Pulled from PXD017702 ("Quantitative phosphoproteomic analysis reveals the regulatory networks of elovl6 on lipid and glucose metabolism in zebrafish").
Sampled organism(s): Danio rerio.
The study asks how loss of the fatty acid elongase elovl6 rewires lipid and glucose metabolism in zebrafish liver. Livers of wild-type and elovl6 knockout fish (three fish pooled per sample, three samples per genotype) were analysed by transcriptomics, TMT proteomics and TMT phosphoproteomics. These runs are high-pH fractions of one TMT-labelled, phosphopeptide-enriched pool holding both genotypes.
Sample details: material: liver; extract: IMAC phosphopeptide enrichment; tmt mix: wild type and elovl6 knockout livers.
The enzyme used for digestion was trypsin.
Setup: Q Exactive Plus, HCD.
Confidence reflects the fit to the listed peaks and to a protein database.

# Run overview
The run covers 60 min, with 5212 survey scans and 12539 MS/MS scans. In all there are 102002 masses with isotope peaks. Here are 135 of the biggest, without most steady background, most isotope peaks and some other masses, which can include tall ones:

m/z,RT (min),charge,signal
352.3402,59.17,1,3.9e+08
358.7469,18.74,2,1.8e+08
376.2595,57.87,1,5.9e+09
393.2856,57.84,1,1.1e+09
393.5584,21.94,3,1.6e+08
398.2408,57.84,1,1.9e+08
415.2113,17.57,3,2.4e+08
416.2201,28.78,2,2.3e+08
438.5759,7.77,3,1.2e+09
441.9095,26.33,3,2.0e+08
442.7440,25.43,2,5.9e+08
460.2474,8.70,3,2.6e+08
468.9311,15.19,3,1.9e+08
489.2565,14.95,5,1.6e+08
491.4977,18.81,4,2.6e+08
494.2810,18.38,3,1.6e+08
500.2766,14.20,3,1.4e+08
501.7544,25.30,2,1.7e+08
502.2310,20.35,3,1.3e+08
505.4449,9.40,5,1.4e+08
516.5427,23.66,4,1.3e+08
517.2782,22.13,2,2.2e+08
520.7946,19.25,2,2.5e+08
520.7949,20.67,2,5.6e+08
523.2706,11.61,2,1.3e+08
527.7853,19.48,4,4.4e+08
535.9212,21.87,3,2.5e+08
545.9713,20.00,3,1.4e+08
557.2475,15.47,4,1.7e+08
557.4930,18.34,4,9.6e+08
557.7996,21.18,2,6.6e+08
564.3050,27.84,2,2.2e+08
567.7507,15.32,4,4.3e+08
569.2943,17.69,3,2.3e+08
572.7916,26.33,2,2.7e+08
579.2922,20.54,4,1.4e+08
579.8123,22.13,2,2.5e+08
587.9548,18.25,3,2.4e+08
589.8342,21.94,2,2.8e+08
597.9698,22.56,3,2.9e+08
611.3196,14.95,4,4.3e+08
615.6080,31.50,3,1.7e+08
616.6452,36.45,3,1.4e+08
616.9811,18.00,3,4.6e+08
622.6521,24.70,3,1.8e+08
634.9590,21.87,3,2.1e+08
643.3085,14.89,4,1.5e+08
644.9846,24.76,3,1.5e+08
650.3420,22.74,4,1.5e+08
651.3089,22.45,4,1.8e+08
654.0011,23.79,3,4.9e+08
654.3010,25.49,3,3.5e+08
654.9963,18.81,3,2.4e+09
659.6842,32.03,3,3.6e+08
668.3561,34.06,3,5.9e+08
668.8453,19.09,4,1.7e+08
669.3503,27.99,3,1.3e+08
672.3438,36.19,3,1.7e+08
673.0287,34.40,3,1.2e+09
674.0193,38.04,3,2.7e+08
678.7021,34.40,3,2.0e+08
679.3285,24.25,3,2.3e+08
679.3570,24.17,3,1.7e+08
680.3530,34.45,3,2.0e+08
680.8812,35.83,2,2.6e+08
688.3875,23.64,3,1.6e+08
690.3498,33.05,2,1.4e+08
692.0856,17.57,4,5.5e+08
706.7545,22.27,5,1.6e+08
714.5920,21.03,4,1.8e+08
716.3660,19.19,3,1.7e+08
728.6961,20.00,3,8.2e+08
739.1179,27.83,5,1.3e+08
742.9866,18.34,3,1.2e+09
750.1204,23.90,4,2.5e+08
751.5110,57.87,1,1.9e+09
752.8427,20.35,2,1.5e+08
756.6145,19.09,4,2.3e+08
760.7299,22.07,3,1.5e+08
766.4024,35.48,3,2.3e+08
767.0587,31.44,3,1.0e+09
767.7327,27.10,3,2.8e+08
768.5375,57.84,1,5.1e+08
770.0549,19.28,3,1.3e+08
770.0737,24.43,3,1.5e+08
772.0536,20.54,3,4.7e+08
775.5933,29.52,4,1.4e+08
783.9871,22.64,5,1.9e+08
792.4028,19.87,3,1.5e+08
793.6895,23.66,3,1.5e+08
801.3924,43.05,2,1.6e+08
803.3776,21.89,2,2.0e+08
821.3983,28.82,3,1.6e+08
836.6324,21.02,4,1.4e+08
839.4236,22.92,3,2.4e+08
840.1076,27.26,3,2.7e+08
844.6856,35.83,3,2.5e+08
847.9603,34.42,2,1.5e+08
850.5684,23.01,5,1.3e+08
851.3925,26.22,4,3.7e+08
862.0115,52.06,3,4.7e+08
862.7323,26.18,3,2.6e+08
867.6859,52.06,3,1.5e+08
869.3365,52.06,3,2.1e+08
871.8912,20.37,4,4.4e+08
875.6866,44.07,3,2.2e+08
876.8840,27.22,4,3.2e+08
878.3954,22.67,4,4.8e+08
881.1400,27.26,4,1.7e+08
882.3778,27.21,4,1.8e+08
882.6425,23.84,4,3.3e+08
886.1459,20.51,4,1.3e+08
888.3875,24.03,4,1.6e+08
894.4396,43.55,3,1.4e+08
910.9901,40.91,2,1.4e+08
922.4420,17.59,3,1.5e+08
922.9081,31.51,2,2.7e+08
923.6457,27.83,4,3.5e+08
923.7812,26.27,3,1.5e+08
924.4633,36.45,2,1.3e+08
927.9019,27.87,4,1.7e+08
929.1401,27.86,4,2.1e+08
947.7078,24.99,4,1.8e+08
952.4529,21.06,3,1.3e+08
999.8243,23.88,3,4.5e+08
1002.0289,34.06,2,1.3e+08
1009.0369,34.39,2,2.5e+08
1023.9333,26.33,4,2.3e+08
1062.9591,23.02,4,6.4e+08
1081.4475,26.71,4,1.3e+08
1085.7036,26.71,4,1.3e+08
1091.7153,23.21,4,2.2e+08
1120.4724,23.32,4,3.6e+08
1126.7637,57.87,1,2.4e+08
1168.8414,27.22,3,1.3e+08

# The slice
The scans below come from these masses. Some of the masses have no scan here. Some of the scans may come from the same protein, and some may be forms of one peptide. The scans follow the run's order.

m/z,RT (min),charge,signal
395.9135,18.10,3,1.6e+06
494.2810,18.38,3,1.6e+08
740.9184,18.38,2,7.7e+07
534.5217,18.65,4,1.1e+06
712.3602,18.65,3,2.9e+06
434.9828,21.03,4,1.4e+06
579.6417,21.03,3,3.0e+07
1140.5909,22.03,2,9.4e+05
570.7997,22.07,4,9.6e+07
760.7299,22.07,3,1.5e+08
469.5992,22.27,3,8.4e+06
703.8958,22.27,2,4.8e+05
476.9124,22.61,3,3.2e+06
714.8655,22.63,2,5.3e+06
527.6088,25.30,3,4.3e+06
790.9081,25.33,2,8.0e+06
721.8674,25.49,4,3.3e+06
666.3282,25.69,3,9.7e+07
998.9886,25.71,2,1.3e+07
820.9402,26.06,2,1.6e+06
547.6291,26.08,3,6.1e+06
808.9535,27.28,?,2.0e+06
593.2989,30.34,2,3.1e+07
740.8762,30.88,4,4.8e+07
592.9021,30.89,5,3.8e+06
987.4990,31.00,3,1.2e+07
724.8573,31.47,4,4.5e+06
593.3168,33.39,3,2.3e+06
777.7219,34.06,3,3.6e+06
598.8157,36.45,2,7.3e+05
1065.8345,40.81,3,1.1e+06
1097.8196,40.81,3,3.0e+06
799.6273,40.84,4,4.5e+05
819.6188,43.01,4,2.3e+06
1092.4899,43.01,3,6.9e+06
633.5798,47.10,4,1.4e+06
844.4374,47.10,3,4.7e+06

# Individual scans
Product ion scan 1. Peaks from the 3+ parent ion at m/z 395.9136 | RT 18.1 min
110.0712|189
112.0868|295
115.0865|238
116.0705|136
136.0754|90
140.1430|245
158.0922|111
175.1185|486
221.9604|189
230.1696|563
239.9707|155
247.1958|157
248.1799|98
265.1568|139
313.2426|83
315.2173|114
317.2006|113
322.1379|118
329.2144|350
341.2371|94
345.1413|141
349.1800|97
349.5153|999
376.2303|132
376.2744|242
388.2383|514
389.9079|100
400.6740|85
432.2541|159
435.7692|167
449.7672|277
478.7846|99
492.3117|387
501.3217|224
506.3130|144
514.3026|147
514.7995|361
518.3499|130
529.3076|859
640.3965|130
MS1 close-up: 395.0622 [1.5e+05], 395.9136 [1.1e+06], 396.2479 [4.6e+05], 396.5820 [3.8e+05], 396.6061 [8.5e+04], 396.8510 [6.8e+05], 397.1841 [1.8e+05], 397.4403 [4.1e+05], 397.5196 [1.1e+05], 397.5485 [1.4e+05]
Fragment ions: [(112.09, "Imm-R-NH3"), (158.09, "y1-NH3"), (175.12, "y1"), (230.17, "whole tag"), (265.16, "y5++"), (317.20, "b1"), (329.21, "b4++"), (388.24, "b2"), (389.91, "p-H2O+++"), (432.25, "y4"), (449.77, "b7++"), (501.32, "b3"), (506.31, "b8++"), (529.31, "y5"), (640.40, "b4-NH3")]
Proposed sequence: [TMT6plex]-SALRPSGLR
P(correct): 0.99

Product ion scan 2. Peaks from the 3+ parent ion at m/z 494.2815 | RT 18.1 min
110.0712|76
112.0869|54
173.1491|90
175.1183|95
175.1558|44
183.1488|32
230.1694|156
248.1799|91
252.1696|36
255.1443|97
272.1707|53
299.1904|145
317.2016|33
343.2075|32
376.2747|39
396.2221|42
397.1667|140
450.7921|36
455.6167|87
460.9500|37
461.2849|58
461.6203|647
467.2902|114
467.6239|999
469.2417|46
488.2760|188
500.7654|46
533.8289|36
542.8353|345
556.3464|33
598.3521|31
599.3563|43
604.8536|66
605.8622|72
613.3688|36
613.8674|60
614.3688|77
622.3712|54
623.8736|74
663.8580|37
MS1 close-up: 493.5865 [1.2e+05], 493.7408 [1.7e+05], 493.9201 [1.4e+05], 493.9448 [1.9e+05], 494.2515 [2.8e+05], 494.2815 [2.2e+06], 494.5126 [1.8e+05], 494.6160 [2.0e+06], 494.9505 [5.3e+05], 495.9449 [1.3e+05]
Fragment ions: [(112.09, "Imm-R-NH3"), (175.12, "y1"), (230.17, "whole tag"), (255.14, "y2-NH3"), (272.17, "y2"), (343.21, "y3"), (397.17, "b1"), (450.79, "y6++"), (461.62, "p-H3PO4+++"), (488.28, "p-H2O+++"), (533.83, "y8-H2O++"), (542.84, "y8++"), (556.35, "b7-H3PO4++")]
Proposed sequence: [TMT6plex]-S[Phospho]PSK[TMT6plex]TVAPR
P(correct): 0.95

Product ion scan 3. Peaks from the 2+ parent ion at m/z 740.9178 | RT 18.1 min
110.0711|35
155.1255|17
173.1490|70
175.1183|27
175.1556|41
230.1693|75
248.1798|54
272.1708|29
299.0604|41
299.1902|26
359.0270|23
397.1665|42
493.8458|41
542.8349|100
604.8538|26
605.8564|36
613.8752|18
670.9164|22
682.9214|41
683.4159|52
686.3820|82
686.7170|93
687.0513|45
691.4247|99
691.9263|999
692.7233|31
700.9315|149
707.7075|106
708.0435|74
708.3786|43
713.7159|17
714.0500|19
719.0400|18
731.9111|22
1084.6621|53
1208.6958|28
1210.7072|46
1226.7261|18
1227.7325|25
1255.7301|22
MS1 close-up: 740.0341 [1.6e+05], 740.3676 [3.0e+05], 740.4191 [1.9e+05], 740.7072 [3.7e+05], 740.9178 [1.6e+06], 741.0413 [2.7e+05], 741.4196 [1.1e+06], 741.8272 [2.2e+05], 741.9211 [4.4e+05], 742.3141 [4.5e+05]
The same neutral mass as scan 2, at another charge and at about the same time. The peaks in common include scan 2's b1, y1, y2 and y8++.
Fragment ions: [(175.12, "y1"), (230.17, "whole tag"), (272.17, "y2"), (397.17, "b1"), (542.83, "y8++"), (691.93, "p-H3PO4++"), (731.91, "p-H2O++"), (1084.66, "y8")]
Proposed sequence: [TMT6plex]-S[Phospho]PSK[TMT6plex]TVAPR
P(correct): 0.90

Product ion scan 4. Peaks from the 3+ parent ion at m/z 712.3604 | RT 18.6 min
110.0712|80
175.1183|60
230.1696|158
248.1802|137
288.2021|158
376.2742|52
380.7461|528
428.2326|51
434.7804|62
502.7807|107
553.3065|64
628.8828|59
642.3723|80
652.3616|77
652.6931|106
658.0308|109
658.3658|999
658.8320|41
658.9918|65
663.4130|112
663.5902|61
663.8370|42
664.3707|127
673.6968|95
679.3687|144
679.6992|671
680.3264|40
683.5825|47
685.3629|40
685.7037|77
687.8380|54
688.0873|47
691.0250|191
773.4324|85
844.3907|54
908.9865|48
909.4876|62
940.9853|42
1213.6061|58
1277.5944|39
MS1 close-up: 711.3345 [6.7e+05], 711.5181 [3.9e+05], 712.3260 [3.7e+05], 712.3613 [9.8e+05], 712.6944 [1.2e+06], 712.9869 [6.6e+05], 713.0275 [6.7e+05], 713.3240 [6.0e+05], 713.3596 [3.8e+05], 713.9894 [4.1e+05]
Fragment ions: [(230.17, "whole tag"), (376.27, "y1"), (380.75, "y4++"), (428.23, "b2-CH4SO"), (502.78, "y6++"), (679.70, "p-H3PO4+++"), (691.03, "p-CH4SO+++"), (773.43, "y9-H3PO4++"), (1277.59, "b7-H3PO4")]
Proposed sequence: [TMT6plex]-M[Oxidation]DS[Phospho]K[TMT6plex]DEDVREK[TMT6plex]
P(correct): 0.90

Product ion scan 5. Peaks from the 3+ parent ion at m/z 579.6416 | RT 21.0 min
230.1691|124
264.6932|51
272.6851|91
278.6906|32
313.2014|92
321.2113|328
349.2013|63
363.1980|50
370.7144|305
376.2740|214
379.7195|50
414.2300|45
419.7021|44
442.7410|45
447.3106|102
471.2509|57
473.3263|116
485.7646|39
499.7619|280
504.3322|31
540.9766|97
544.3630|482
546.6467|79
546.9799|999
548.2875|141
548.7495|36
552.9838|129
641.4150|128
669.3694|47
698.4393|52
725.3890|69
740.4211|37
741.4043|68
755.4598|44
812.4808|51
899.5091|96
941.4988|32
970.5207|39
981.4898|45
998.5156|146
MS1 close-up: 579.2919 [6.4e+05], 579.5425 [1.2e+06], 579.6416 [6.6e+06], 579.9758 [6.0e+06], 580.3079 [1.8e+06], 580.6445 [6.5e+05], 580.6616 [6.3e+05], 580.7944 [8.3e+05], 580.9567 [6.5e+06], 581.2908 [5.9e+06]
Fragment ions: [(230.17, "whole tag"), (272.69, "y3++"), (278.69, "b3++"), (313.20, "b4-H3PO4++"), (321.21, "y4++"), (370.71, "b5-H3PO4++"), (376.27, "y1"), (414.23, "b6-H3PO4++"), (419.70, "b5++"), (442.74, "b7-H3PO4++"), (447.31, "y2"), (471.25, "b8-H3PO4++"), (499.76, "b9-H3PO4++"), (544.36, "y3"), (546.98, "p-H3PO4+++"), (548.29, "b10-H3PO4++"), (548.75, "b9++"), (641.42, "y4"), (698.44, "y5"), (740.42, "b5-H3PO4"), (755.46, "y6"), (812.48, "y7"), (899.51, "y8"), (941.50, "b8-H3PO4"), (998.52, "b9-H3PO4")]
Proposed sequence: [TMT6plex]-RGLS[Phospho]DSGGGPPAK[TMT6plex]
P(correct): 0.99

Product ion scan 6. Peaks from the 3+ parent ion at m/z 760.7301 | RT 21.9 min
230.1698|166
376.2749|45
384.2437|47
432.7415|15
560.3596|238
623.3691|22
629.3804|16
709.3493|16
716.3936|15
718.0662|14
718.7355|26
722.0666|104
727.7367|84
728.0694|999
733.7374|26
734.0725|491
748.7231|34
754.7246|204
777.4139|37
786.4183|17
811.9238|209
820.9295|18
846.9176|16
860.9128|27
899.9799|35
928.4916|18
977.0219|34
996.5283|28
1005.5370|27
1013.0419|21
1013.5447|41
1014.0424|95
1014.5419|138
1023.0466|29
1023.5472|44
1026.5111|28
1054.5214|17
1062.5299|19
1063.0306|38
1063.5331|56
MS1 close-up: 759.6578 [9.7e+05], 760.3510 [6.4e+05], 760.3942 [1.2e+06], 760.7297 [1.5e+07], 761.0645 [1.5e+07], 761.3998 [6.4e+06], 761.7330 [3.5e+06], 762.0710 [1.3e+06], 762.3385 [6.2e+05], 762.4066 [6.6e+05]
Fragment ions: [(230.17, "whole tag"), (376.27, "y1"), (384.24, "b2"), (560.36, "y3"), (623.37, "b5"), (629.38, "y4-H3PO4"), (709.35, "y4-H2O"), (728.07, "p-H3PO4+++"), (754.72, "p-H2O+++"), (777.41, "b15++"), (811.92, "b16-H3PO4++"), (860.91, "b16++"), (899.98, "y17-H3PO4++"), (928.49, "y18-H3PO4++"), (996.53, "b9")]
Proposed sequence: [TMT6plex]-PGPAASATNVGASSRS[Phospho]PSK[TMT6plex]
P(correct): 0.90

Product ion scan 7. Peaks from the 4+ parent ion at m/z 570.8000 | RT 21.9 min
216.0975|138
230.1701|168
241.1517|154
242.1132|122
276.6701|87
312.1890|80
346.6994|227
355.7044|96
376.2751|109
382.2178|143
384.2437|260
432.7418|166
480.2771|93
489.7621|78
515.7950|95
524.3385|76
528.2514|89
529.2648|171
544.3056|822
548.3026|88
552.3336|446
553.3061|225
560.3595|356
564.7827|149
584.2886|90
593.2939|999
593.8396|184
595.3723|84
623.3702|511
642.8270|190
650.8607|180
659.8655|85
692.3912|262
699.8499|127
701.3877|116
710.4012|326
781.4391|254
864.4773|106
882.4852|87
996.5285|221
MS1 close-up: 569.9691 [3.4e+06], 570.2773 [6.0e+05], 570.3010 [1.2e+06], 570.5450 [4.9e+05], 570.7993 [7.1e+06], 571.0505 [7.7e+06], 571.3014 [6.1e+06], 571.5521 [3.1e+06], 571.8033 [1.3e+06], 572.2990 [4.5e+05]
Same neutral mass as scan 6, at another charge and at about the same time. Shared peaks include scan 6's b2, b5, b9, y1 and y3.
Fragment ions: [(216.10, "TN internal"), (230.17, "whole tag"), (376.28, "y1"), (384.24, "b2"), (480.28, "y7-H3PO4++"), (515.80, "y8-H3PO4++"), (524.34, "a4"), (529.26, "y7++"), (544.31, "y9-H3PO4++"), (552.33, "b4"), (560.36, "y3"), (564.78, "y8++"), (584.29, "y9-H2O++"), (593.29, "y9++"), (593.84, "y10-H3PO4++"), (595.37, "a5"), (623.37, "b5"), (642.83, "y10++"), (650.86, "y11-H3PO4++"), (692.39, "b6-H2O"), (699.85, "y11++"), (701.39, "y12-H3PO4++"), (710.40, "b6"), (781.44, "b7"), (864.48, "b8-H2O"), (882.49, "b8"), (996.53, "b9")]
Proposed sequence: [TMT6plex]-PGPAASATNVGASSRS[Phospho]PSK[TMT6plex]
P(correct): 0.80
Alternatives: [TMT6plex]-PGPAASATNVGASS[Phospho]RSPSK[TMT6plex] (prob. 0.10); [TMT6plex]-PGPAASATNVGAS[Phospho]SRSPSK[TMT6plex] (prob. 0.10)
Same sequence; the site is what is uncertain.

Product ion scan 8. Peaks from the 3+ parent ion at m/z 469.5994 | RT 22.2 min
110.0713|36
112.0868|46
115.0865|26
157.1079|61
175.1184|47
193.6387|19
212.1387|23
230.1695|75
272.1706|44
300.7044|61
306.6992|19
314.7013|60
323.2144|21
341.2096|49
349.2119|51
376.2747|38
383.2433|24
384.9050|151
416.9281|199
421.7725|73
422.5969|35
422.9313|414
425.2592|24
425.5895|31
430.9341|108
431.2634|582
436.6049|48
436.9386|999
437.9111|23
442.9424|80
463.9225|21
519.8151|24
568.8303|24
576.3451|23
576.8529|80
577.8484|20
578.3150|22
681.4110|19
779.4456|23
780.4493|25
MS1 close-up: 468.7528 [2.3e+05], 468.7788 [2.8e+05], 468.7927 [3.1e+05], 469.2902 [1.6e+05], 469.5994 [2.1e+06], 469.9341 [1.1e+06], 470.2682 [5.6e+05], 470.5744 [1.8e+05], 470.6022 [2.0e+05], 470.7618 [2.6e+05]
Fragment ions: [(112.09, "Imm-R-NH3"), (157.11, "y1-H2O"), (175.12, "y1"), (193.64, "b1++"), (230.17, "whole tag"), (272.17, "y2"), (306.70, "y5++"), (314.70, "b3++"), (341.21, "y6-H3PO4++"), (349.21, "b4-H3PO4++"), (436.94, "p-H3PO4+++"), (463.92, "p-NH3+++"), (681.41, "y6-H3PO4")]
Proposed sequence: [TMT6plex]-RLES[Phospho]LARPR
P(correct): 0.99

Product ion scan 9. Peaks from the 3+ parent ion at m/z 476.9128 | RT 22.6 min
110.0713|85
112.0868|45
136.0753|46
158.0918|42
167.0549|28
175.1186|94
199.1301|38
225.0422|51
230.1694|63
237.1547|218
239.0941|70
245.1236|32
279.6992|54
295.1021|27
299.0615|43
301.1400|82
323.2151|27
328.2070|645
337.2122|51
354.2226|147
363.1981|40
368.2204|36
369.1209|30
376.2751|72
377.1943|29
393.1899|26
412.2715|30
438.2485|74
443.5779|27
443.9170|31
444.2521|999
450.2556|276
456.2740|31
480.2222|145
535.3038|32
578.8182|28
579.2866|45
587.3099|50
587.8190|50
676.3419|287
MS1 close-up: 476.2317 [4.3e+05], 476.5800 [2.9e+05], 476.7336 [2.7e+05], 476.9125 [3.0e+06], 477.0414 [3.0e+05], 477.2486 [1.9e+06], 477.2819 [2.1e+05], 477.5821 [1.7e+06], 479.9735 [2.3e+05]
Fragment ions: [(112.09, "Imm-R-NH3"), (158.09, "y1-NH3"), (175.12, "y1"), (230.17, "whole tag"), (237.15, "b2++"), (245.12, "y2-NH3"), (328.21, "b4-H3PO4++"), (377.19, "b4++"), (393.19, "y3"), (444.25, "p-H3PO4+++"), (456.27, "b2-NH3"), (480.22, "y4"), (535.30, "b8-H3PO4++"), (578.82, "b9-H3PO4++"), (579.29, "y5"), (676.34, "y6")]
Proposed sequence: [TMT6plex]-SRLS[Phospho]PVSMSR
P(correct): 0.99

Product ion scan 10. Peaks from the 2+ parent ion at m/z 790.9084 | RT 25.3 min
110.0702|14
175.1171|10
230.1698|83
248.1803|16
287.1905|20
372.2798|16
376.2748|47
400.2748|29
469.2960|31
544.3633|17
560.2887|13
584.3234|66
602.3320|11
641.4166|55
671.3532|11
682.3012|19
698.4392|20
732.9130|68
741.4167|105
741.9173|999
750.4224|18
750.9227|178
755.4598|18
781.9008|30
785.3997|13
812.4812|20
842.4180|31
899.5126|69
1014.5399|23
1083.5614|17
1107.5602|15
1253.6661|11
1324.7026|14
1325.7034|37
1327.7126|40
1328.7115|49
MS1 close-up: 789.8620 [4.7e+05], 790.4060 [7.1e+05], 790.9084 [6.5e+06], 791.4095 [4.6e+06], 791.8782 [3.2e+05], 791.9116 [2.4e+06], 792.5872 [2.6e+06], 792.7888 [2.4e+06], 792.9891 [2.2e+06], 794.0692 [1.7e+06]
Relative to scan 5, this peptide measures about 156.10 Da lighter. Recurring here: scan 5's y1, y3, y4, y5, y6, y7 and y8.
Fragment ions: [(230.17, "whole tag"), (287.19, "b1"), (372.28, "a2"), (376.27, "y1"), (400.27, "b2"), (469.30, "b3-H3PO4"), (544.36, "y3"), (584.32, "b4-H3PO4"), (641.42, "y4"), (671.35, "b5-H3PO4"), (682.30, "b4"), (698.44, "y5"), (741.92, "p-H3PO4++"), (755.46, "y6"), (781.90, "p-H2O++"), (785.40, "b7-H3PO4"), (812.48, "y7"), (842.42, "b8-H3PO4"), (899.51, "y8"), (1014.54, "y9"), (1083.56, "y10-H3PO4"), (1107.56, "b11-H3PO4")]
Proposed sequence: [TMT6plex]-GLS[Phospho]DSGGGPPAK[TMT6plex]
P(correct): 0.99

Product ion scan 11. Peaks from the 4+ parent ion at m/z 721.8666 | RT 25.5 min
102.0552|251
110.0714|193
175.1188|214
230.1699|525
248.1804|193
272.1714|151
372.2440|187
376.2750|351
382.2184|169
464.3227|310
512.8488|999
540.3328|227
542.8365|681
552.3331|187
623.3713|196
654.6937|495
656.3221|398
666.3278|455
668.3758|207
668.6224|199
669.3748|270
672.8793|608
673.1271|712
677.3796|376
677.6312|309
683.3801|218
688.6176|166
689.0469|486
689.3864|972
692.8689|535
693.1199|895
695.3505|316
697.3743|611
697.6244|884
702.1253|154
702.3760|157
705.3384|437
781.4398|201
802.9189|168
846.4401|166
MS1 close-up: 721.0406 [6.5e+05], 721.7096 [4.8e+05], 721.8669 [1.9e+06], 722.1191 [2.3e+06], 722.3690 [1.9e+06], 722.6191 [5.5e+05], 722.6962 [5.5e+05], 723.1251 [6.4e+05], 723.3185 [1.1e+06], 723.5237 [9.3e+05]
Fragment ions: [(175.12, "y1"), (230.17, "whole tag"), (272.17, "y2"), (542.84, "y8++"), (552.33, "b4"), (623.37, "b5"), (697.37, "p-H3PO4++++"), (697.62, "p-H3PO4++++ iso1"), (781.44, "b7"), (846.44, "y14-H3PO4++")]
Proposed sequence: [TMT6plex]-PGPAASATNVGASS[Phospho]RS[Phospho]PSK[TMT6plex]TVAPR
P(correct): 0.25
Alternatives: [TMT6plex]-PGPAASATNVGAS[Phospho]SRS[Phospho]PSK[TMT6plex]TVAPR (prob. 0.25); [TMT6plex]-PGPAASATNVGAS[Phospho]S[Phospho]RSPSK[TMT6plex]TVAPR (prob. 0.05); [TMT6plex]-PGPAASATNVGASSRS[Phospho]PS[Phospho]K[TMT6plex]TVAPR (prob. 0.05); none of these (prob. 0.40)
Same sequence; the site is what is uncertain.

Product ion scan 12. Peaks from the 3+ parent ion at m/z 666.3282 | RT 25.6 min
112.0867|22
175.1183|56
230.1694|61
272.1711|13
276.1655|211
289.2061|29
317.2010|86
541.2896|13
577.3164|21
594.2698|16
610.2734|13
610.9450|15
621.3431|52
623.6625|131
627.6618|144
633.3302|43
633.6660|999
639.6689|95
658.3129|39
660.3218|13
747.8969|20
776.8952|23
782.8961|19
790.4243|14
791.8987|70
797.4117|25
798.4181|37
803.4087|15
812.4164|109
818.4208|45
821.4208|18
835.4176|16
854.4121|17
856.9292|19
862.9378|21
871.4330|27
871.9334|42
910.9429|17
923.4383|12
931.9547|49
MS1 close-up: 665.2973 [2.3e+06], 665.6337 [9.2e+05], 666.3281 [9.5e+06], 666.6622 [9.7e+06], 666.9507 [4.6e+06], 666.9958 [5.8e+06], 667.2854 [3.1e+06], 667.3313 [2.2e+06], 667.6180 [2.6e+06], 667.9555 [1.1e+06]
Fragment ions: [(112.09, "Imm-R-NH3"), (175.12, "y1"), (230.17, "whole tag"), (276.17, "y2"), (289.21, "a1"), (317.20, "b1"), (541.29, "y10-H3PO4++"), (577.32, "b3"), (621.34, "b10++"), (633.33, "y12-H3PO4++"), (633.67, "p-H3PO4+++"), (658.31, "y6-H3PO4"), (660.32, "p-H2O+++"), (747.90, "b13-H3PO4++"), (790.42, "a6"), (791.90, "y15-H3PO4++"), (812.42, "b14-H3PO4++"), (818.42, "b6"), (862.94, "b15-H3PO4++"), (871.43, "y8-H3PO4")]
Proposed sequence: [TMT6plex]-SPYGPSPLGRPSS[Phospho]ETR
P(correct): 0.55
Alternatives: [TMT6plex]-SPYGPSPLGRPS[Phospho]SETR (prob. 0.45)
Same sequence; the site is what is uncertain.

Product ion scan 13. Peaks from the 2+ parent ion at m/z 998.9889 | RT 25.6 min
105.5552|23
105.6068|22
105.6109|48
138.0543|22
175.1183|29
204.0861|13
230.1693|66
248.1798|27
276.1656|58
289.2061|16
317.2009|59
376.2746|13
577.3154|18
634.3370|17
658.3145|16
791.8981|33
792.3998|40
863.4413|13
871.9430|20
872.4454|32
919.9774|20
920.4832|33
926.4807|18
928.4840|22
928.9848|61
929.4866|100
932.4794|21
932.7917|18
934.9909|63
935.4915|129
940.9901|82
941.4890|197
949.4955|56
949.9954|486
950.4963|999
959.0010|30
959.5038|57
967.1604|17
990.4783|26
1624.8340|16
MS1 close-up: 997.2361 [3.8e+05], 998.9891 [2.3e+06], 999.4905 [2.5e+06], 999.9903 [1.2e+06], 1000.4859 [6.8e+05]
Fragment ions: [(175.12, "y1"), (230.17, "whole tag"), (276.17, "y2"), (289.21, "a1"), (317.20, "b1"), (577.32, "b3"), (634.34, "b4"), (658.31, "y6-H3PO4"), (791.90, "y15-H3PO4++"), (792.40, "y15-H3PO4++ iso1"), (950.00, "p-H3PO4++"), (950.50, "p-H3PO4++ iso1"), (990.48, "p-NH3++")]
Proposed sequence: [TMT6plex]-SPYGPSPLGRPS[Phospho]SETR
P(correct): 0.30
Alternatives: [TMT6plex]-SPYGPS[Phospho]PLGRPSSETR (prob. 0.30); [TMT6plex]-SPYGPSPLGRPSS[Phospho]ETR (prob. 0.25)
Same sequence; the site is what is uncertain.

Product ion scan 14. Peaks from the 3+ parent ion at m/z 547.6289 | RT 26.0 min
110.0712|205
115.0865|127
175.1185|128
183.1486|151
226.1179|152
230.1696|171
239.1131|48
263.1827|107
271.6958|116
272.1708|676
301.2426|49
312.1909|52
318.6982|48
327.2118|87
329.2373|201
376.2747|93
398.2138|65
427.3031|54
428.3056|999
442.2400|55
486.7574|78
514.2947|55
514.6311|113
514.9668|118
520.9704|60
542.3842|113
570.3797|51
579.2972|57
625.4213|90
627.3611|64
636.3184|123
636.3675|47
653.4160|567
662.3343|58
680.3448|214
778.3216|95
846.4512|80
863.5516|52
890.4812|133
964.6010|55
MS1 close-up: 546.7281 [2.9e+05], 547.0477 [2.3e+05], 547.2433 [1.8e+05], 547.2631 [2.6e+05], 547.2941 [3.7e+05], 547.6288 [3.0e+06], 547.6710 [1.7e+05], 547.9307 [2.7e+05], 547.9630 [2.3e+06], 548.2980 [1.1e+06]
Fragment ions: [(110.07, "Imm-H"), (175.12, "y1"), (226.12, "PQ internal"), (230.17, "whole tag"), (239.11, "TH internal"), (272.17, "y2"), (301.24, "a1"), (312.19, "PIT internal"), (329.24, "b1"), (428.31, "b2"), (442.24, "y4-H3PO4"), (514.97, "p-H3PO4+++"), (579.30, "y5-H3PO4"), (625.42, "a4"), (636.37, "b10-H3PO4++"), (653.42, "b4"), (680.34, "y6-H3PO4"), (778.32, "y6"), (863.55, "b6"), (890.48, "y8-H3PO4"), (964.60, "b7")]
Proposed sequence: [TMT6plex]-VVPQPITHTS[Phospho]PR
P(correct): 0.95

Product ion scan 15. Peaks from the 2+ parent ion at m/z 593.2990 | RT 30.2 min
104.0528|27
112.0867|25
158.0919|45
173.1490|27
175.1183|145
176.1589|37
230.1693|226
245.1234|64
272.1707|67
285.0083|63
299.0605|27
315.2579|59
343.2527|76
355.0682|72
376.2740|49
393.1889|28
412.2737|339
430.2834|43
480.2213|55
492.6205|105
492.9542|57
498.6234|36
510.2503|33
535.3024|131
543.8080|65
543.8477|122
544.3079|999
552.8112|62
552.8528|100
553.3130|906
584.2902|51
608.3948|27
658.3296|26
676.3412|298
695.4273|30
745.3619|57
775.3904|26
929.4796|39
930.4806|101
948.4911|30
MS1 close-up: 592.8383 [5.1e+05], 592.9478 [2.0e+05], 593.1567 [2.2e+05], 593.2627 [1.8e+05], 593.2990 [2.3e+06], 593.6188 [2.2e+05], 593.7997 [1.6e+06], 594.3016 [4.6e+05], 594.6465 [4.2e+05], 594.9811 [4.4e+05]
Compared with scan 9, this peptide measures about 243.13 Da lighter. Shared peaks include scan 9's y1, y3, y4 and y6.
Fragment ions: [(104.05, "Imm-M"), (112.09, "Imm-R-NH3"), (158.09, "y1-NH3"), (175.12, "y1"), (230.17, "whole tag"), (245.12, "y2-NH3"), (315.26, "a1"), (343.25, "b1"), (393.19, "y3"), (412.27, "b2-H3PO4"), (480.22, "y4"), (510.25, "b2"), (544.31, "p-H3PO4++"), (584.29, "p-H2O++"), (608.39, "b4-H3PO4"), (658.33, "y6-H2O"), (676.34, "y6"), (695.43, "b5-H3PO4"), (745.36, "y7-H3PO4"), (775.39, "b5-H2O")]
Proposed sequence: [TMT6plex]-LS[Phospho]PVSMSR
P(correct): 0.99

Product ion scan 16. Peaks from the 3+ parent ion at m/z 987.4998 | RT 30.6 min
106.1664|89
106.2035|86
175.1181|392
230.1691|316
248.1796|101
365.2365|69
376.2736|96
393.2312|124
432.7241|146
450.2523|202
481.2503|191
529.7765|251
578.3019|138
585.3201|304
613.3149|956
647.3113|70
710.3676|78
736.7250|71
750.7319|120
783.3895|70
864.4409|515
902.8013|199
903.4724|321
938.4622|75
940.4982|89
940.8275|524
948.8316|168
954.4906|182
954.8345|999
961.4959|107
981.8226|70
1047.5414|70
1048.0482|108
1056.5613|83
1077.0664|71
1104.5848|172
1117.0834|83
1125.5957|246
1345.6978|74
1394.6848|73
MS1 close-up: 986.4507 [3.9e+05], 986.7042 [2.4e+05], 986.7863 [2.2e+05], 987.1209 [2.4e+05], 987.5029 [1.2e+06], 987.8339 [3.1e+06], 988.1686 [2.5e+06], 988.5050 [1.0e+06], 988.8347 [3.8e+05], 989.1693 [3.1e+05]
Fragment ions: [(175.12, "y1"), (230.17, "whole tag"), (365.24, "a1"), (393.23, "b1"), (450.25, "b2"), (585.32, "a3"), (613.31, "b3"), (647.31, "y5"), (710.37, "b4"), (783.39, "y21+++"), (864.44, "b6"), (954.83, "p-H3PO4+++"), (961.50, "b7"), (981.82, "p-NH3+++"), (1077.07, "y20-H3PO4++"), (1125.60, "y9-H3PO4")]
Proposed sequence: [TMT6plex]-YGYPPGPPPPPPPPPPRRS[Phospho]PYPDR
P(correct): 0.90

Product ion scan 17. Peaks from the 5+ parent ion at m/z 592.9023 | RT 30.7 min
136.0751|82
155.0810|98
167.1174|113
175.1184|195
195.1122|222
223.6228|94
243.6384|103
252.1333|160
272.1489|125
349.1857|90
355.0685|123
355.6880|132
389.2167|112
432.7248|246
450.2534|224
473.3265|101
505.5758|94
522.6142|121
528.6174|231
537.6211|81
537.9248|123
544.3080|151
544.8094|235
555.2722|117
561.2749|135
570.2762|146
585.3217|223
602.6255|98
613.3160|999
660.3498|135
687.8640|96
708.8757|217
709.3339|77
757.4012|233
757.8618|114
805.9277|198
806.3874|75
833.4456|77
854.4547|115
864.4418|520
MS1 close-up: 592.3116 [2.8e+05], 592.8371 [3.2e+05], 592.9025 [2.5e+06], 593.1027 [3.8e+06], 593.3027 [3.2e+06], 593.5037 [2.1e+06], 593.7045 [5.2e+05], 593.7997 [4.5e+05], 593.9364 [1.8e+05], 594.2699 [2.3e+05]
The same neutral mass as scan 16, at another charge and at about the same time. Shared peaks include scan 16's b2, b3, b6 and y1.
Fragment ions: [(136.08, "Imm-Y"), (155.08, "PG internal"), (167.12, "PP-CO internal"), (175.12, "y1"), (195.11, "PP internal"), (252.13, "PPG internal"), (349.19, "PPGP internal"), (389.22, "PPPP internal"), (450.25, "b2"), (505.58, "y12+++"), (537.92, "y13+++"), (570.28, "y14+++"), (585.32, "a3"), (602.63, "y15+++"), (613.32, "b3"), (660.35, "y11-H3PO4++"), (708.88, "y12-H3PO4++"), (709.33, "y11++"), (757.40, "y13-H3PO4++"), (757.86, "y12++"), (805.93, "y14-H3PO4++"), (806.39, "y13++"), (854.45, "y15-H3PO4++"), (864.44, "b6")]
Proposed sequence: [TMT6plex]-YGYPPGPPPPPPPPPPRRS[Phospho]PYPDR
P(correct): 0.90

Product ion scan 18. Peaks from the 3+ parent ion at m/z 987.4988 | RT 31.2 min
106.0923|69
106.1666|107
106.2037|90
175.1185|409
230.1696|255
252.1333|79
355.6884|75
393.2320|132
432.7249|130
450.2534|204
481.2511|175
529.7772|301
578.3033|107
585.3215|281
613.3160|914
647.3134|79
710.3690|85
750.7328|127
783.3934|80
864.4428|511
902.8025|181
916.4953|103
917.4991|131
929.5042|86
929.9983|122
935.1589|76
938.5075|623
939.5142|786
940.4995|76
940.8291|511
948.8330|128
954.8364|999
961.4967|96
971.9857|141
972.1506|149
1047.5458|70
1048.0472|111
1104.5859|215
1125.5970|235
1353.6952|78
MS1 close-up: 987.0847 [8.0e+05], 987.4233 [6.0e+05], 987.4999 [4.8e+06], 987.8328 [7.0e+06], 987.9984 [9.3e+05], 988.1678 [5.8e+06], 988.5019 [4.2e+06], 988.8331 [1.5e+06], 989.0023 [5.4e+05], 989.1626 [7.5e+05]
The same neutral mass as scan 17, in a different charge state and at about the same time. The peaks in common include that scan's b2, b3, b6 and y1.
Fragment ions: [(175.12, "y1"), (230.17, "whole tag"), (252.13, "PPG internal"), (393.23, "b1"), (450.25, "b2"), (585.32, "a3"), (613.32, "b3"), (647.31, "y5"), (710.37, "b4"), (783.39, "y21+++"), (864.44, "b6"), (954.84, "p-H3PO4+++"), (961.50, "b7"), (1125.60, "y9-H3PO4")]
Proposed sequence: [TMT6plex]-YGYPPGPPPPPPPPPPRRS[Phospho]PYPDR
P(correct): 0.90

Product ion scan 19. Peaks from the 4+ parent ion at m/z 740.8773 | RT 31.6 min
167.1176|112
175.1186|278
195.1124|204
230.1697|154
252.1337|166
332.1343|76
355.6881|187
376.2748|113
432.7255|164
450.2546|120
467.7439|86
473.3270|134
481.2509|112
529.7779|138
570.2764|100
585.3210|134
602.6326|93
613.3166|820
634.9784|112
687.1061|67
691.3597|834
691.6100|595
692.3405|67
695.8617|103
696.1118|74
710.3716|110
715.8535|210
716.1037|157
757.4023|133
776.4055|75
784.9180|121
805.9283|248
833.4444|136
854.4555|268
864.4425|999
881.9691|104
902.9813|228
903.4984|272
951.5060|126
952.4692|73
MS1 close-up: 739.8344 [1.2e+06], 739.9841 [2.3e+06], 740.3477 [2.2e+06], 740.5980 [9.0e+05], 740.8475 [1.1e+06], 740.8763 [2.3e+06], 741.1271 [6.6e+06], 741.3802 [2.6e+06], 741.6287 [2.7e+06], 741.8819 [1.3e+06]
The same neutral mass as scan 16, at another charge. Shared peaks include that scan's b2, b3, b4, b6 and y1.
Fragment ions: [(167.12, "PP-CO internal"), (175.12, "y1"), (195.11, "PP internal"), (230.17, "whole tag"), (252.13, "PPG internal"), (450.25, "b2"), (570.28, "y14+++"), (585.32, "a3"), (602.63, "y15+++"), (613.32, "b3"), (634.98, "y16+++"), (710.37, "b4"), (757.40, "y13-H3PO4++"), (805.93, "y14-H3PO4++"), (854.46, "y15-H3PO4++"), (864.44, "b6"), (902.98, "y16-H3PO4++"), (951.51, "y17-H3PO4++")]
Proposed sequence: [TMT6plex]-YGYPPGPPPPPPPPPPRRS[Phospho]PYPDR
P(correct): 0.90

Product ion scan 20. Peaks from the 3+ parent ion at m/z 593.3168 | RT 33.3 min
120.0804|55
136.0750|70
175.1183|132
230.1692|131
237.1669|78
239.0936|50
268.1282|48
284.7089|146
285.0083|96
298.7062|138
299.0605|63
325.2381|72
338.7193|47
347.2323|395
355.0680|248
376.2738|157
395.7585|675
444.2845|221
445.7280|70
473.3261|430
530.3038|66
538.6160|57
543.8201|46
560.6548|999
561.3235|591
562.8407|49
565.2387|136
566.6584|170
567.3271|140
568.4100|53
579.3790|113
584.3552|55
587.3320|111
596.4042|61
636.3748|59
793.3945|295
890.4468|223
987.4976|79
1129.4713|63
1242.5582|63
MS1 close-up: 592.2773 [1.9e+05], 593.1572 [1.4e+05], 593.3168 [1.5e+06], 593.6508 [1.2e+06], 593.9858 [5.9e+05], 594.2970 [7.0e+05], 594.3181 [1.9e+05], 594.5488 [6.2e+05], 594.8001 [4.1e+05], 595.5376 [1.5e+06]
Fragment ions: [(120.08, "Imm-F"), (136.08, "Imm-Y"), (175.12, "y1"), (230.17, "whole tag"), (298.71, "b3++"), (338.72, "b4-NH3++"), (347.23, "b4++"), (395.76, "b5++"), (444.28, "b6++"), (445.73, "y8-H3PO4++"), (560.65, "p-H3PO4+++"), (562.84, "b9-H3PO4++"), (568.41, "a3"), (579.38, "b3-NH3"), (596.40, "b3"), (636.37, "b10-H3PO4++"), (793.39, "y7-H3PO4"), (890.45, "y8-H3PO4"), (987.50, "y9-H3PO4")]
Proposed sequence: [TMT6plex]-RPLPPPPAS[Phospho]FYAR
P(correct): 0.99

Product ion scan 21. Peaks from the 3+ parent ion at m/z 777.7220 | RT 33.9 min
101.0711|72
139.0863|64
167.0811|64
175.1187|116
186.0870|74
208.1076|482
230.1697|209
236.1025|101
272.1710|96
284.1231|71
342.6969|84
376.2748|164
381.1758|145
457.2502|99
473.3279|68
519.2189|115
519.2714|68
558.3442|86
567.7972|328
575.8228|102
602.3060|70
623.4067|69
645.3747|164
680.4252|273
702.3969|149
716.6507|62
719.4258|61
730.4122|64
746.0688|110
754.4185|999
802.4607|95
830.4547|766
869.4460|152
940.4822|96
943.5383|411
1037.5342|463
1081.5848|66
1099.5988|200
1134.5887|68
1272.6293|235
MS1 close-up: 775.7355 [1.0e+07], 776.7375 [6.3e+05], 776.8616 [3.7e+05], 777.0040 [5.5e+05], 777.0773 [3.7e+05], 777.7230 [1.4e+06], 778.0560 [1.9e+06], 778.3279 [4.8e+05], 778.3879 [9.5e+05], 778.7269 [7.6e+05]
Fragment ions: [(101.07, "Imm-Q"), (175.12, "y1"), (186.09, "GQ internal"), (230.17, "whole tag"), (272.17, "y2"), (284.12, "PAD internal"), (381.18, "PPAD internal"), (457.25, "y4"), (519.27, "y10++"), (558.34, "b3"), (567.80, "y11++"), (602.31, "y12-H3PO4++"), (645.37, "b4"), (702.40, "b5"), (754.42, "y7"), (802.46, "a6"), (830.45, "b6"), (869.45, "y8"), (940.48, "y9"), (943.54, "b7"), (1037.53, "y10"), (1099.60, "b9-H3PO4"), (1134.59, "y11")]
Proposed sequence: [TMT6plex]-LNTSGQLSS[Phospho]PPADPTVNAPR
P(correct): 0.95

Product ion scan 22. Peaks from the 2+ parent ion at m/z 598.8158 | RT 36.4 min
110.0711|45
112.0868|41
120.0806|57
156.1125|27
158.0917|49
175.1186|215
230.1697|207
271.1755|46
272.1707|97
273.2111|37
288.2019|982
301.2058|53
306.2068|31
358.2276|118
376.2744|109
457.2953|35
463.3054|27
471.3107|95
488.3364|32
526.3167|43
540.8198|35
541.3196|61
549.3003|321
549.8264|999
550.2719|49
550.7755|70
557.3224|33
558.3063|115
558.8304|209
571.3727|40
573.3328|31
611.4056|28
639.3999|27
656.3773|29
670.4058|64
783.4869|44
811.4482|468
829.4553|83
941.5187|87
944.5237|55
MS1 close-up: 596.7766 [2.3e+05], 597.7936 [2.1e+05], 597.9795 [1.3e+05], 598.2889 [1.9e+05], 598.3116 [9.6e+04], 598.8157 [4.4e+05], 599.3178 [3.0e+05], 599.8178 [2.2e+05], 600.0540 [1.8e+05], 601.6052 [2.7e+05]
Fragment ions: [(112.09, "Imm-R-NH3"), (158.09, "y1-NH3"), (175.12, "y1"), (230.17, "whole tag"), (271.18, "y2-NH3"), (273.21, "a1"), (288.20, "y2"), (301.21, "b1"), (358.23, "b2"), (457.30, "b3"), (526.32, "b4-H3PO4"), (549.83, "p-H3PO4++"), (573.33, "y5"), (639.40, "b5-H3PO4"), (811.45, "b7-H3PO4")]
Proposed sequence: [TMT6plex]-AGVS[Phospho]LGDLR
P(correct): 0.95

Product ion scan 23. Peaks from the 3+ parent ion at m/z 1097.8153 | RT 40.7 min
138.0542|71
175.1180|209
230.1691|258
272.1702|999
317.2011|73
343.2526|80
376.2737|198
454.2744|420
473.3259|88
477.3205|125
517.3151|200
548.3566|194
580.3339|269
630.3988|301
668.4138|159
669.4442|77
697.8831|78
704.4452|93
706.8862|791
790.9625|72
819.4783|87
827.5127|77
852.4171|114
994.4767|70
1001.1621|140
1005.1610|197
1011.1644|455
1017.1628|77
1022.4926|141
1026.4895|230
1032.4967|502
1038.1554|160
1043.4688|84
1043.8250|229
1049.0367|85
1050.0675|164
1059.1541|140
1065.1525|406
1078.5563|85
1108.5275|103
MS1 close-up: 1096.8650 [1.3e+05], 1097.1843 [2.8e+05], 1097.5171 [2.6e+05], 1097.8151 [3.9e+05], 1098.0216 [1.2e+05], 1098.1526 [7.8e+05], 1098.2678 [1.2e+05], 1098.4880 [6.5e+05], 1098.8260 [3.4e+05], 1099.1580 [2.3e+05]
Fragment ions: [(175.12, "y1"), (230.17, "whole tag"), (272.17, "y2"), (317.20, "b1"), (454.27, "y4-H3PO4"), (517.32, "b3"), (580.33, "b8++"), (630.40, "b4"), (706.89, "b11-H3PO4++"), (852.42, "y8-H3PO4"), (994.48, "b16-H3PO4++"), (1043.47, "b16++"), (1065.15, "p-H3PO4+++"), (1108.53, "y10-H3PO4")]
Proposed sequence: [TMT6plex]-STVLPFERPSS[Phospho]PSEM[Oxidation]DQQPEGDIS[Phospho]PR
P(correct): 0.80
Alternatives: [TMT6plex]-STVLPFERPS[Phospho]SPSEM[Oxidation]DQQPEGDIS[Phospho]PR (prob. 0.10)
Same sequence; the site is what is uncertain.

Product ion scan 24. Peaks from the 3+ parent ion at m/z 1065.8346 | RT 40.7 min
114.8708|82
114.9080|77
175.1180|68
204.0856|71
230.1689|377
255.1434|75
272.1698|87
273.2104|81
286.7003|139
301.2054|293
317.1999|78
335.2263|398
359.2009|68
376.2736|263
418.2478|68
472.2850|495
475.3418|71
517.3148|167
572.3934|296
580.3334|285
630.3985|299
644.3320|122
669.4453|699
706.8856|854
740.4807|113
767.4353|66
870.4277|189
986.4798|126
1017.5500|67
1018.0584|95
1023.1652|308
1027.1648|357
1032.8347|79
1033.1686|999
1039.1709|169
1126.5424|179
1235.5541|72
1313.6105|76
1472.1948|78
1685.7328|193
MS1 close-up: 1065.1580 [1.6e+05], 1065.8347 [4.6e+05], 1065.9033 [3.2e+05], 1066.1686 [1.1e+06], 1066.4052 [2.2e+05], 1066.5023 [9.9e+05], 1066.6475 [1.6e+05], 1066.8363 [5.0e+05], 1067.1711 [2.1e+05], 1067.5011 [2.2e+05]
Fragment ions: [(175.12, "y1"), (230.17, "whole tag"), (255.14, "y2-NH3"), (272.17, "y2"), (317.20, "b1"), (359.20, "y3"), (418.25, "b2"), (472.29, "y4"), (517.31, "b3"), (580.33, "b8++"), (630.40, "b4"), (644.33, "y6"), (706.89, "b11-H3PO4++"), (870.43, "y8"), (986.48, "b16-H3PO4++"), (1033.17, "p-H3PO4+++"), (1126.54, "y10"), (1313.61, "b22-H3PO4++"), (1685.73, "y15")]
Proposed sequence: [TMT6plex]-STVLPFERPSS[Phospho]PSEMDQQPEGDISPR
P(correct): 0.90
Alternatives: [TMT6plex]-STVLPFERPS[Phospho]SPSEMDQQPEGDISPR (prob. 0.05)
Same sequence; the site is what is uncertain.

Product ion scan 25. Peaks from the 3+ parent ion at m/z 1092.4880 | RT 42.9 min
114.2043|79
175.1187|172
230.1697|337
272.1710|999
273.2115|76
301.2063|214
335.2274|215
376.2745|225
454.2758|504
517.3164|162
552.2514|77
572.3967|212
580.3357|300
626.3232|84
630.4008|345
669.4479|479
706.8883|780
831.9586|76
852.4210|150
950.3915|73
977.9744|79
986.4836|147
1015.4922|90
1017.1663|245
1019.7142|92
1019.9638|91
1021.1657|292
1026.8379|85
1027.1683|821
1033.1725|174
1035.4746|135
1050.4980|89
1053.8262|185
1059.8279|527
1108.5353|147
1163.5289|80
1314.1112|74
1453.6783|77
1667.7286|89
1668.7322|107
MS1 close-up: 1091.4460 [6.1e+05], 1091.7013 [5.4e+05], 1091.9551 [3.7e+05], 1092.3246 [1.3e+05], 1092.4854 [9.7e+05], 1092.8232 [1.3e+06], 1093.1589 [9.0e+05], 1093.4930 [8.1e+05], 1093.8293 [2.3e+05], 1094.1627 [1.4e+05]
Relative to scan 24, the neutral mass is about 79.96 Da heavier. The peaks in common include scan 24's b3, b4, b8++, y1 and y2. Shifted by that mass: scan 24's y4 to 552.25, y8 to 950.39.
Fragment ions: [(175.12, "y1"), (230.17, "whole tag"), (272.17, "y2"), (454.28, "y4-H3PO4"), (517.32, "b3"), (552.25, "y4"), (580.34, "b8++"), (626.32, "y6-H3PO4"), (630.40, "b4"), (706.89, "b11-H3PO4++"), (852.42, "y8-H3PO4"), (950.39, "y8"), (986.48, "b16-H3PO4++"), (1035.47, "b16++"), (1059.83, "p-H3PO4+++"), (1108.54, "y10-H3PO4"), (1163.53, "b18++"), (1667.73, "y15-H3PO4"), (1668.73, "y15-H3PO4 iso1")]
Proposed sequence: [TMT6plex]-STVLPFERPSS[Phospho]PSEMDQQPEGDIS[Phospho]PR
P(correct): 0.85
Alternatives: [TMT6plex]-STVLPFERPS[Phospho]SPSEMDQQPEGDIS[Phospho]PR (prob. 0.05)
Same sequence; the site is what is uncertain.

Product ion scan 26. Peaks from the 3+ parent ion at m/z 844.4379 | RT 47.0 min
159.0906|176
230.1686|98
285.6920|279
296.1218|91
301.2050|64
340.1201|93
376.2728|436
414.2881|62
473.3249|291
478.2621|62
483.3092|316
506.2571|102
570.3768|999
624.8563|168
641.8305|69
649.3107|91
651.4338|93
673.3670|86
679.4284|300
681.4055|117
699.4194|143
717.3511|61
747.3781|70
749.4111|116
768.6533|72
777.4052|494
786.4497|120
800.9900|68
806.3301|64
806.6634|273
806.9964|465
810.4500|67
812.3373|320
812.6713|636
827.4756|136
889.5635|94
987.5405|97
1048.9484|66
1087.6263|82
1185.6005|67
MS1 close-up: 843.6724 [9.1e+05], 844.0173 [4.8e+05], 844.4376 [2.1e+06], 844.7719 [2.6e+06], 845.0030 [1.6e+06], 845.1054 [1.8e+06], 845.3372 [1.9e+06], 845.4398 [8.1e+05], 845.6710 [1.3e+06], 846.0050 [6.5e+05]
Fragment ions: [(230.17, "whole tag"), (285.69, "y3++"), (301.21, "b1"), (376.27, "y1"), (414.29, "b2"), (473.32, "y2"), (483.31, "b3-H3PO4"), (570.38, "y3"), (624.86, "y9++"), (679.43, "b5-H3PO4"), (681.41, "y4-H2O"), (699.42, "y4"), (749.41, "a5"), (777.41, "b5"), (810.45, "y5-NH3"), (827.48, "y5"), (889.56, "b7-H3PO4"), (987.54, "b7"), (1185.60, "b9-H3PO4")]
Proposed sequence: [TMT6plex]-ALS[Phospho]PVPLES[Phospho]PPNIQEPPK[TMT6plex]
P(correct): 0.99

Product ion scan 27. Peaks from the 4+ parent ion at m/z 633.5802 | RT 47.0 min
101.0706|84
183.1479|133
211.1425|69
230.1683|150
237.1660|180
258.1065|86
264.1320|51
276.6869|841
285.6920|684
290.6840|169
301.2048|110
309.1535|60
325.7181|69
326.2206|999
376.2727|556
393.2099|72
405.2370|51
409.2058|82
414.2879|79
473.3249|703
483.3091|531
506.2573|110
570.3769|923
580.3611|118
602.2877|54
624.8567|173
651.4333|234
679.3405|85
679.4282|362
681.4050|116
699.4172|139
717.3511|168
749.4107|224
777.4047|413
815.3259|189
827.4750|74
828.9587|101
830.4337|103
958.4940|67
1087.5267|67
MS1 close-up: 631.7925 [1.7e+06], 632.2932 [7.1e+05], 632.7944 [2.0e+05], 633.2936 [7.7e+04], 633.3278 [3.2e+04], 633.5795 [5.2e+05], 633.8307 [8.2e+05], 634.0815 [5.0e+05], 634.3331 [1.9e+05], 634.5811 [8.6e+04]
Same neutral mass as scan 26, in a different charge state and at about the same time. Shared peaks include scan 26's b5, y1, y2, y3, y3++, y4, y5 and y9++.
Fragment ions: [(101.07, "Imm-Q"), (183.15, "PL-CO internal"), (211.14, "PL internal"), (230.17, "whole tag"), (237.17, "y2++"), (258.11, "QE internal"), (285.69, "y3++"), (301.20, "b1"), (309.15, "PPN internal"), (376.27, "y1"), (405.24, "y5-H2O++"), (414.29, "b2"), (473.32, "y2"), (483.31, "b3-H3PO4"), (570.38, "y3"), (580.36, "b4-H3PO4"), (624.86, "y9++"), (679.34, "PPNIQE internal"), (679.43, "b5-H3PO4"), (681.41, "y4-H2O"), (699.42, "y4"), (749.41, "a5"), (777.40, "b5"), (827.48, "y5"), (828.96, "y13-H3PO4++")]
Proposed sequence: [TMT6plex]-ALS[Phospho]PVPLES[Phospho]PPNIQEPPK[TMT6plex]
P(correct): 0.99

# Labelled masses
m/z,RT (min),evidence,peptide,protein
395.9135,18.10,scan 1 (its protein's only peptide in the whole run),[TMT6plex]-SALRPSGLR,shmt1 (rests on one peptide)
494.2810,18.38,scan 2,[TMT6plex]-S[Phospho]PSK[TMT6plex]TVAPR,sec61b
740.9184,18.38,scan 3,[TMT6plex]-S[Phospho]PSK[TMT6plex]TVAPR,sec61b
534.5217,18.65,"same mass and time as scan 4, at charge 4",[TMT6plex]-M[Oxidation]DS[Phospho]K[TMT6plex]DEDVREK[TMT6plex],pcf11
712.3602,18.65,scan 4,[TMT6plex]-M[Oxidation]DS[Phospho]K[TMT6plex]DEDVREK[TMT6plex],pcf11
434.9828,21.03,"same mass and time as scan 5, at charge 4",[TMT6plex]-RGLS[Phospho]DSGGGPPAK[TMT6plex],pnn
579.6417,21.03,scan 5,[TMT6plex]-RGLS[Phospho]DSGGGPPAK[TMT6plex],pnn
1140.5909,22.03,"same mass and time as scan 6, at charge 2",[TMT6plex]-PGPAASATNVGASSRS[Phospho]PSK[TMT6plex],sec61b
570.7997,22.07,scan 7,[TMT6plex]-PGPAASATNVGASSRS[Phospho]PSK[TMT6plex] (site uncertain),sec61b
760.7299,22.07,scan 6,[TMT6plex]-PGPAASATNVGASSRS[Phospho]PSK[TMT6plex],sec61b
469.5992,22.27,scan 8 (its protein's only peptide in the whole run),[TMT6plex]-RLES[Phospho]LARPR,kdrl (rests on one peptide)
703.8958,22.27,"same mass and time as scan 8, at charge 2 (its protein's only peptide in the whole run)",[TMT6plex]-RLES[Phospho]LARPR,kdrl (rests on one peptide)
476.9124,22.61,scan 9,[TMT6plex]-SRLS[Phospho]PVSMSR,rbm4.3
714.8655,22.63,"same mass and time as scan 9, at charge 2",[TMT6plex]-SRLS[Phospho]PVSMSR,rbm4.3
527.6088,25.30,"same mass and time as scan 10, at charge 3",[TMT6plex]-GLS[Phospho]DSGGGPPAK[TMT6plex],pnn
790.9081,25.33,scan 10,[TMT6plex]-GLS[Phospho]DSGGGPPAK[TMT6plex],pnn
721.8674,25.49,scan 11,[TMT6plex]-PGPAASATNVGASS[Phospho]RS[Phospho]PSK[TMT6plex]TVAPR (only a guess),"sec61b, if the peptide is right"
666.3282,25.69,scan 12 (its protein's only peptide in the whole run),[TMT6plex]-SPYGPSPLGRPSS[Phospho]ETR (site uncertain),mia2 (rests on one peptide)
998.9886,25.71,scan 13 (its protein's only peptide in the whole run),[TMT6plex]-SPYGPSPLGRPS[Phospho]SETR (site uncertain),mia2 (rests on one peptide)
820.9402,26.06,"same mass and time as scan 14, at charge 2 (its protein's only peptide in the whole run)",[TMT6plex]-VVPQPITHTS[Phospho]PR,sap130b (rests on one peptide)
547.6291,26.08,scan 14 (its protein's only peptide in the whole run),[TMT6plex]-VVPQPITHTS[Phospho]PR,sap130b (rests on one peptide)
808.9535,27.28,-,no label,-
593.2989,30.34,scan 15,[TMT6plex]-LS[Phospho]PVSMSR,rbm4.3
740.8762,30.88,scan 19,[TMT6plex]-YGYPPGPPPPPPPPPPRRS[Phospho]PYPDR,rbm4.3
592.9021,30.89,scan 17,[TMT6plex]-YGYPPGPPPPPPPPPPRRS[Phospho]PYPDR,rbm4.3
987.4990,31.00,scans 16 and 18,[TMT6plex]-YGYPPGPPPPPPPPPPRRS[Phospho]PYPDR,rbm4.3
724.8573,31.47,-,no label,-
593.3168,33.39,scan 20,[TMT6plex]-RPLPPPPAS[Phospho]FYAR,rbm4.3
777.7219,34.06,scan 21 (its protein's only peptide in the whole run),[TMT6plex]-LNTSGQLSS[Phospho]PPADPTVNAPR,lig3 (rests on one peptide)
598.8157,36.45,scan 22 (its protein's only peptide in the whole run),[TMT6plex]-AGVS[Phospho]LGDLR,si:ch211-125o16.4 (rests on one peptide)
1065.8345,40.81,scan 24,[TMT6plex]-STVLPFERPSS[Phospho]PSEMDQQPEGDISPR (site uncertain),pcf11
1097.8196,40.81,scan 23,[TMT6plex]-STVLPFERPSS[Phospho]PSEM[Oxidation]DQQPEGDIS[Phospho]PR (site uncertain),pcf11
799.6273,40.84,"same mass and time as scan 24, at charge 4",[TMT6plex]-STVLPFERPSS[Phospho]PSEMDQQPEGDISPR (site uncertain),pcf11
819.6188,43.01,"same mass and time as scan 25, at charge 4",[TMT6plex]-STVLPFERPSS[Phospho]PSEMDQQPEGDIS[Phospho]PR (site uncertain),pcf11
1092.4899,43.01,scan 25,[TMT6plex]-STVLPFERPSS[Phospho]PSEMDQQPEGDIS[Phospho]PR (site uncertain),pcf11
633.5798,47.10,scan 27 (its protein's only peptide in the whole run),[TMT6plex]-ALS[Phospho]PVPLES[Phospho]PPNIQEPPK[TMT6plex],g3bp2a (rests on one peptide)
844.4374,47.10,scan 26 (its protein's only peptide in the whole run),[TMT6plex]-ALS[Phospho]PVPLES[Phospho]PPNIQEPPK[TMT6plex],g3bp2a (rests on one peptide)

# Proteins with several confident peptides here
- Scans 2, 3, 6 and 7: 2 peptides of Protein transport protein Sec61 subunit beta (sec61b, Q6DGH3). These scans cover residues 2-25 of its 97 residues. Scan 11 may belong here too.
- Scans 4, 23, 24 and 25: 2 peptides of Pre-mRNA cleavage complex 2 protein Pcf11 (pcf11, Q5U393). These scans cover residues 368-378 and 758-783 of its 1457 residues.
- Scans 5 and 10: 2 peptides of Pinin (pnn, Q66HU9). These scans cover residues 64-76 of its 668 residues.
- Scans 9, 15, 16, 17, 18, 19 and 20: 4 peptides of RNA-binding motif protein 4.3 (rbm4.3, Q6NXC1). These scans cover residues 183-206, 268-280 and 305-314 of its 341 residues.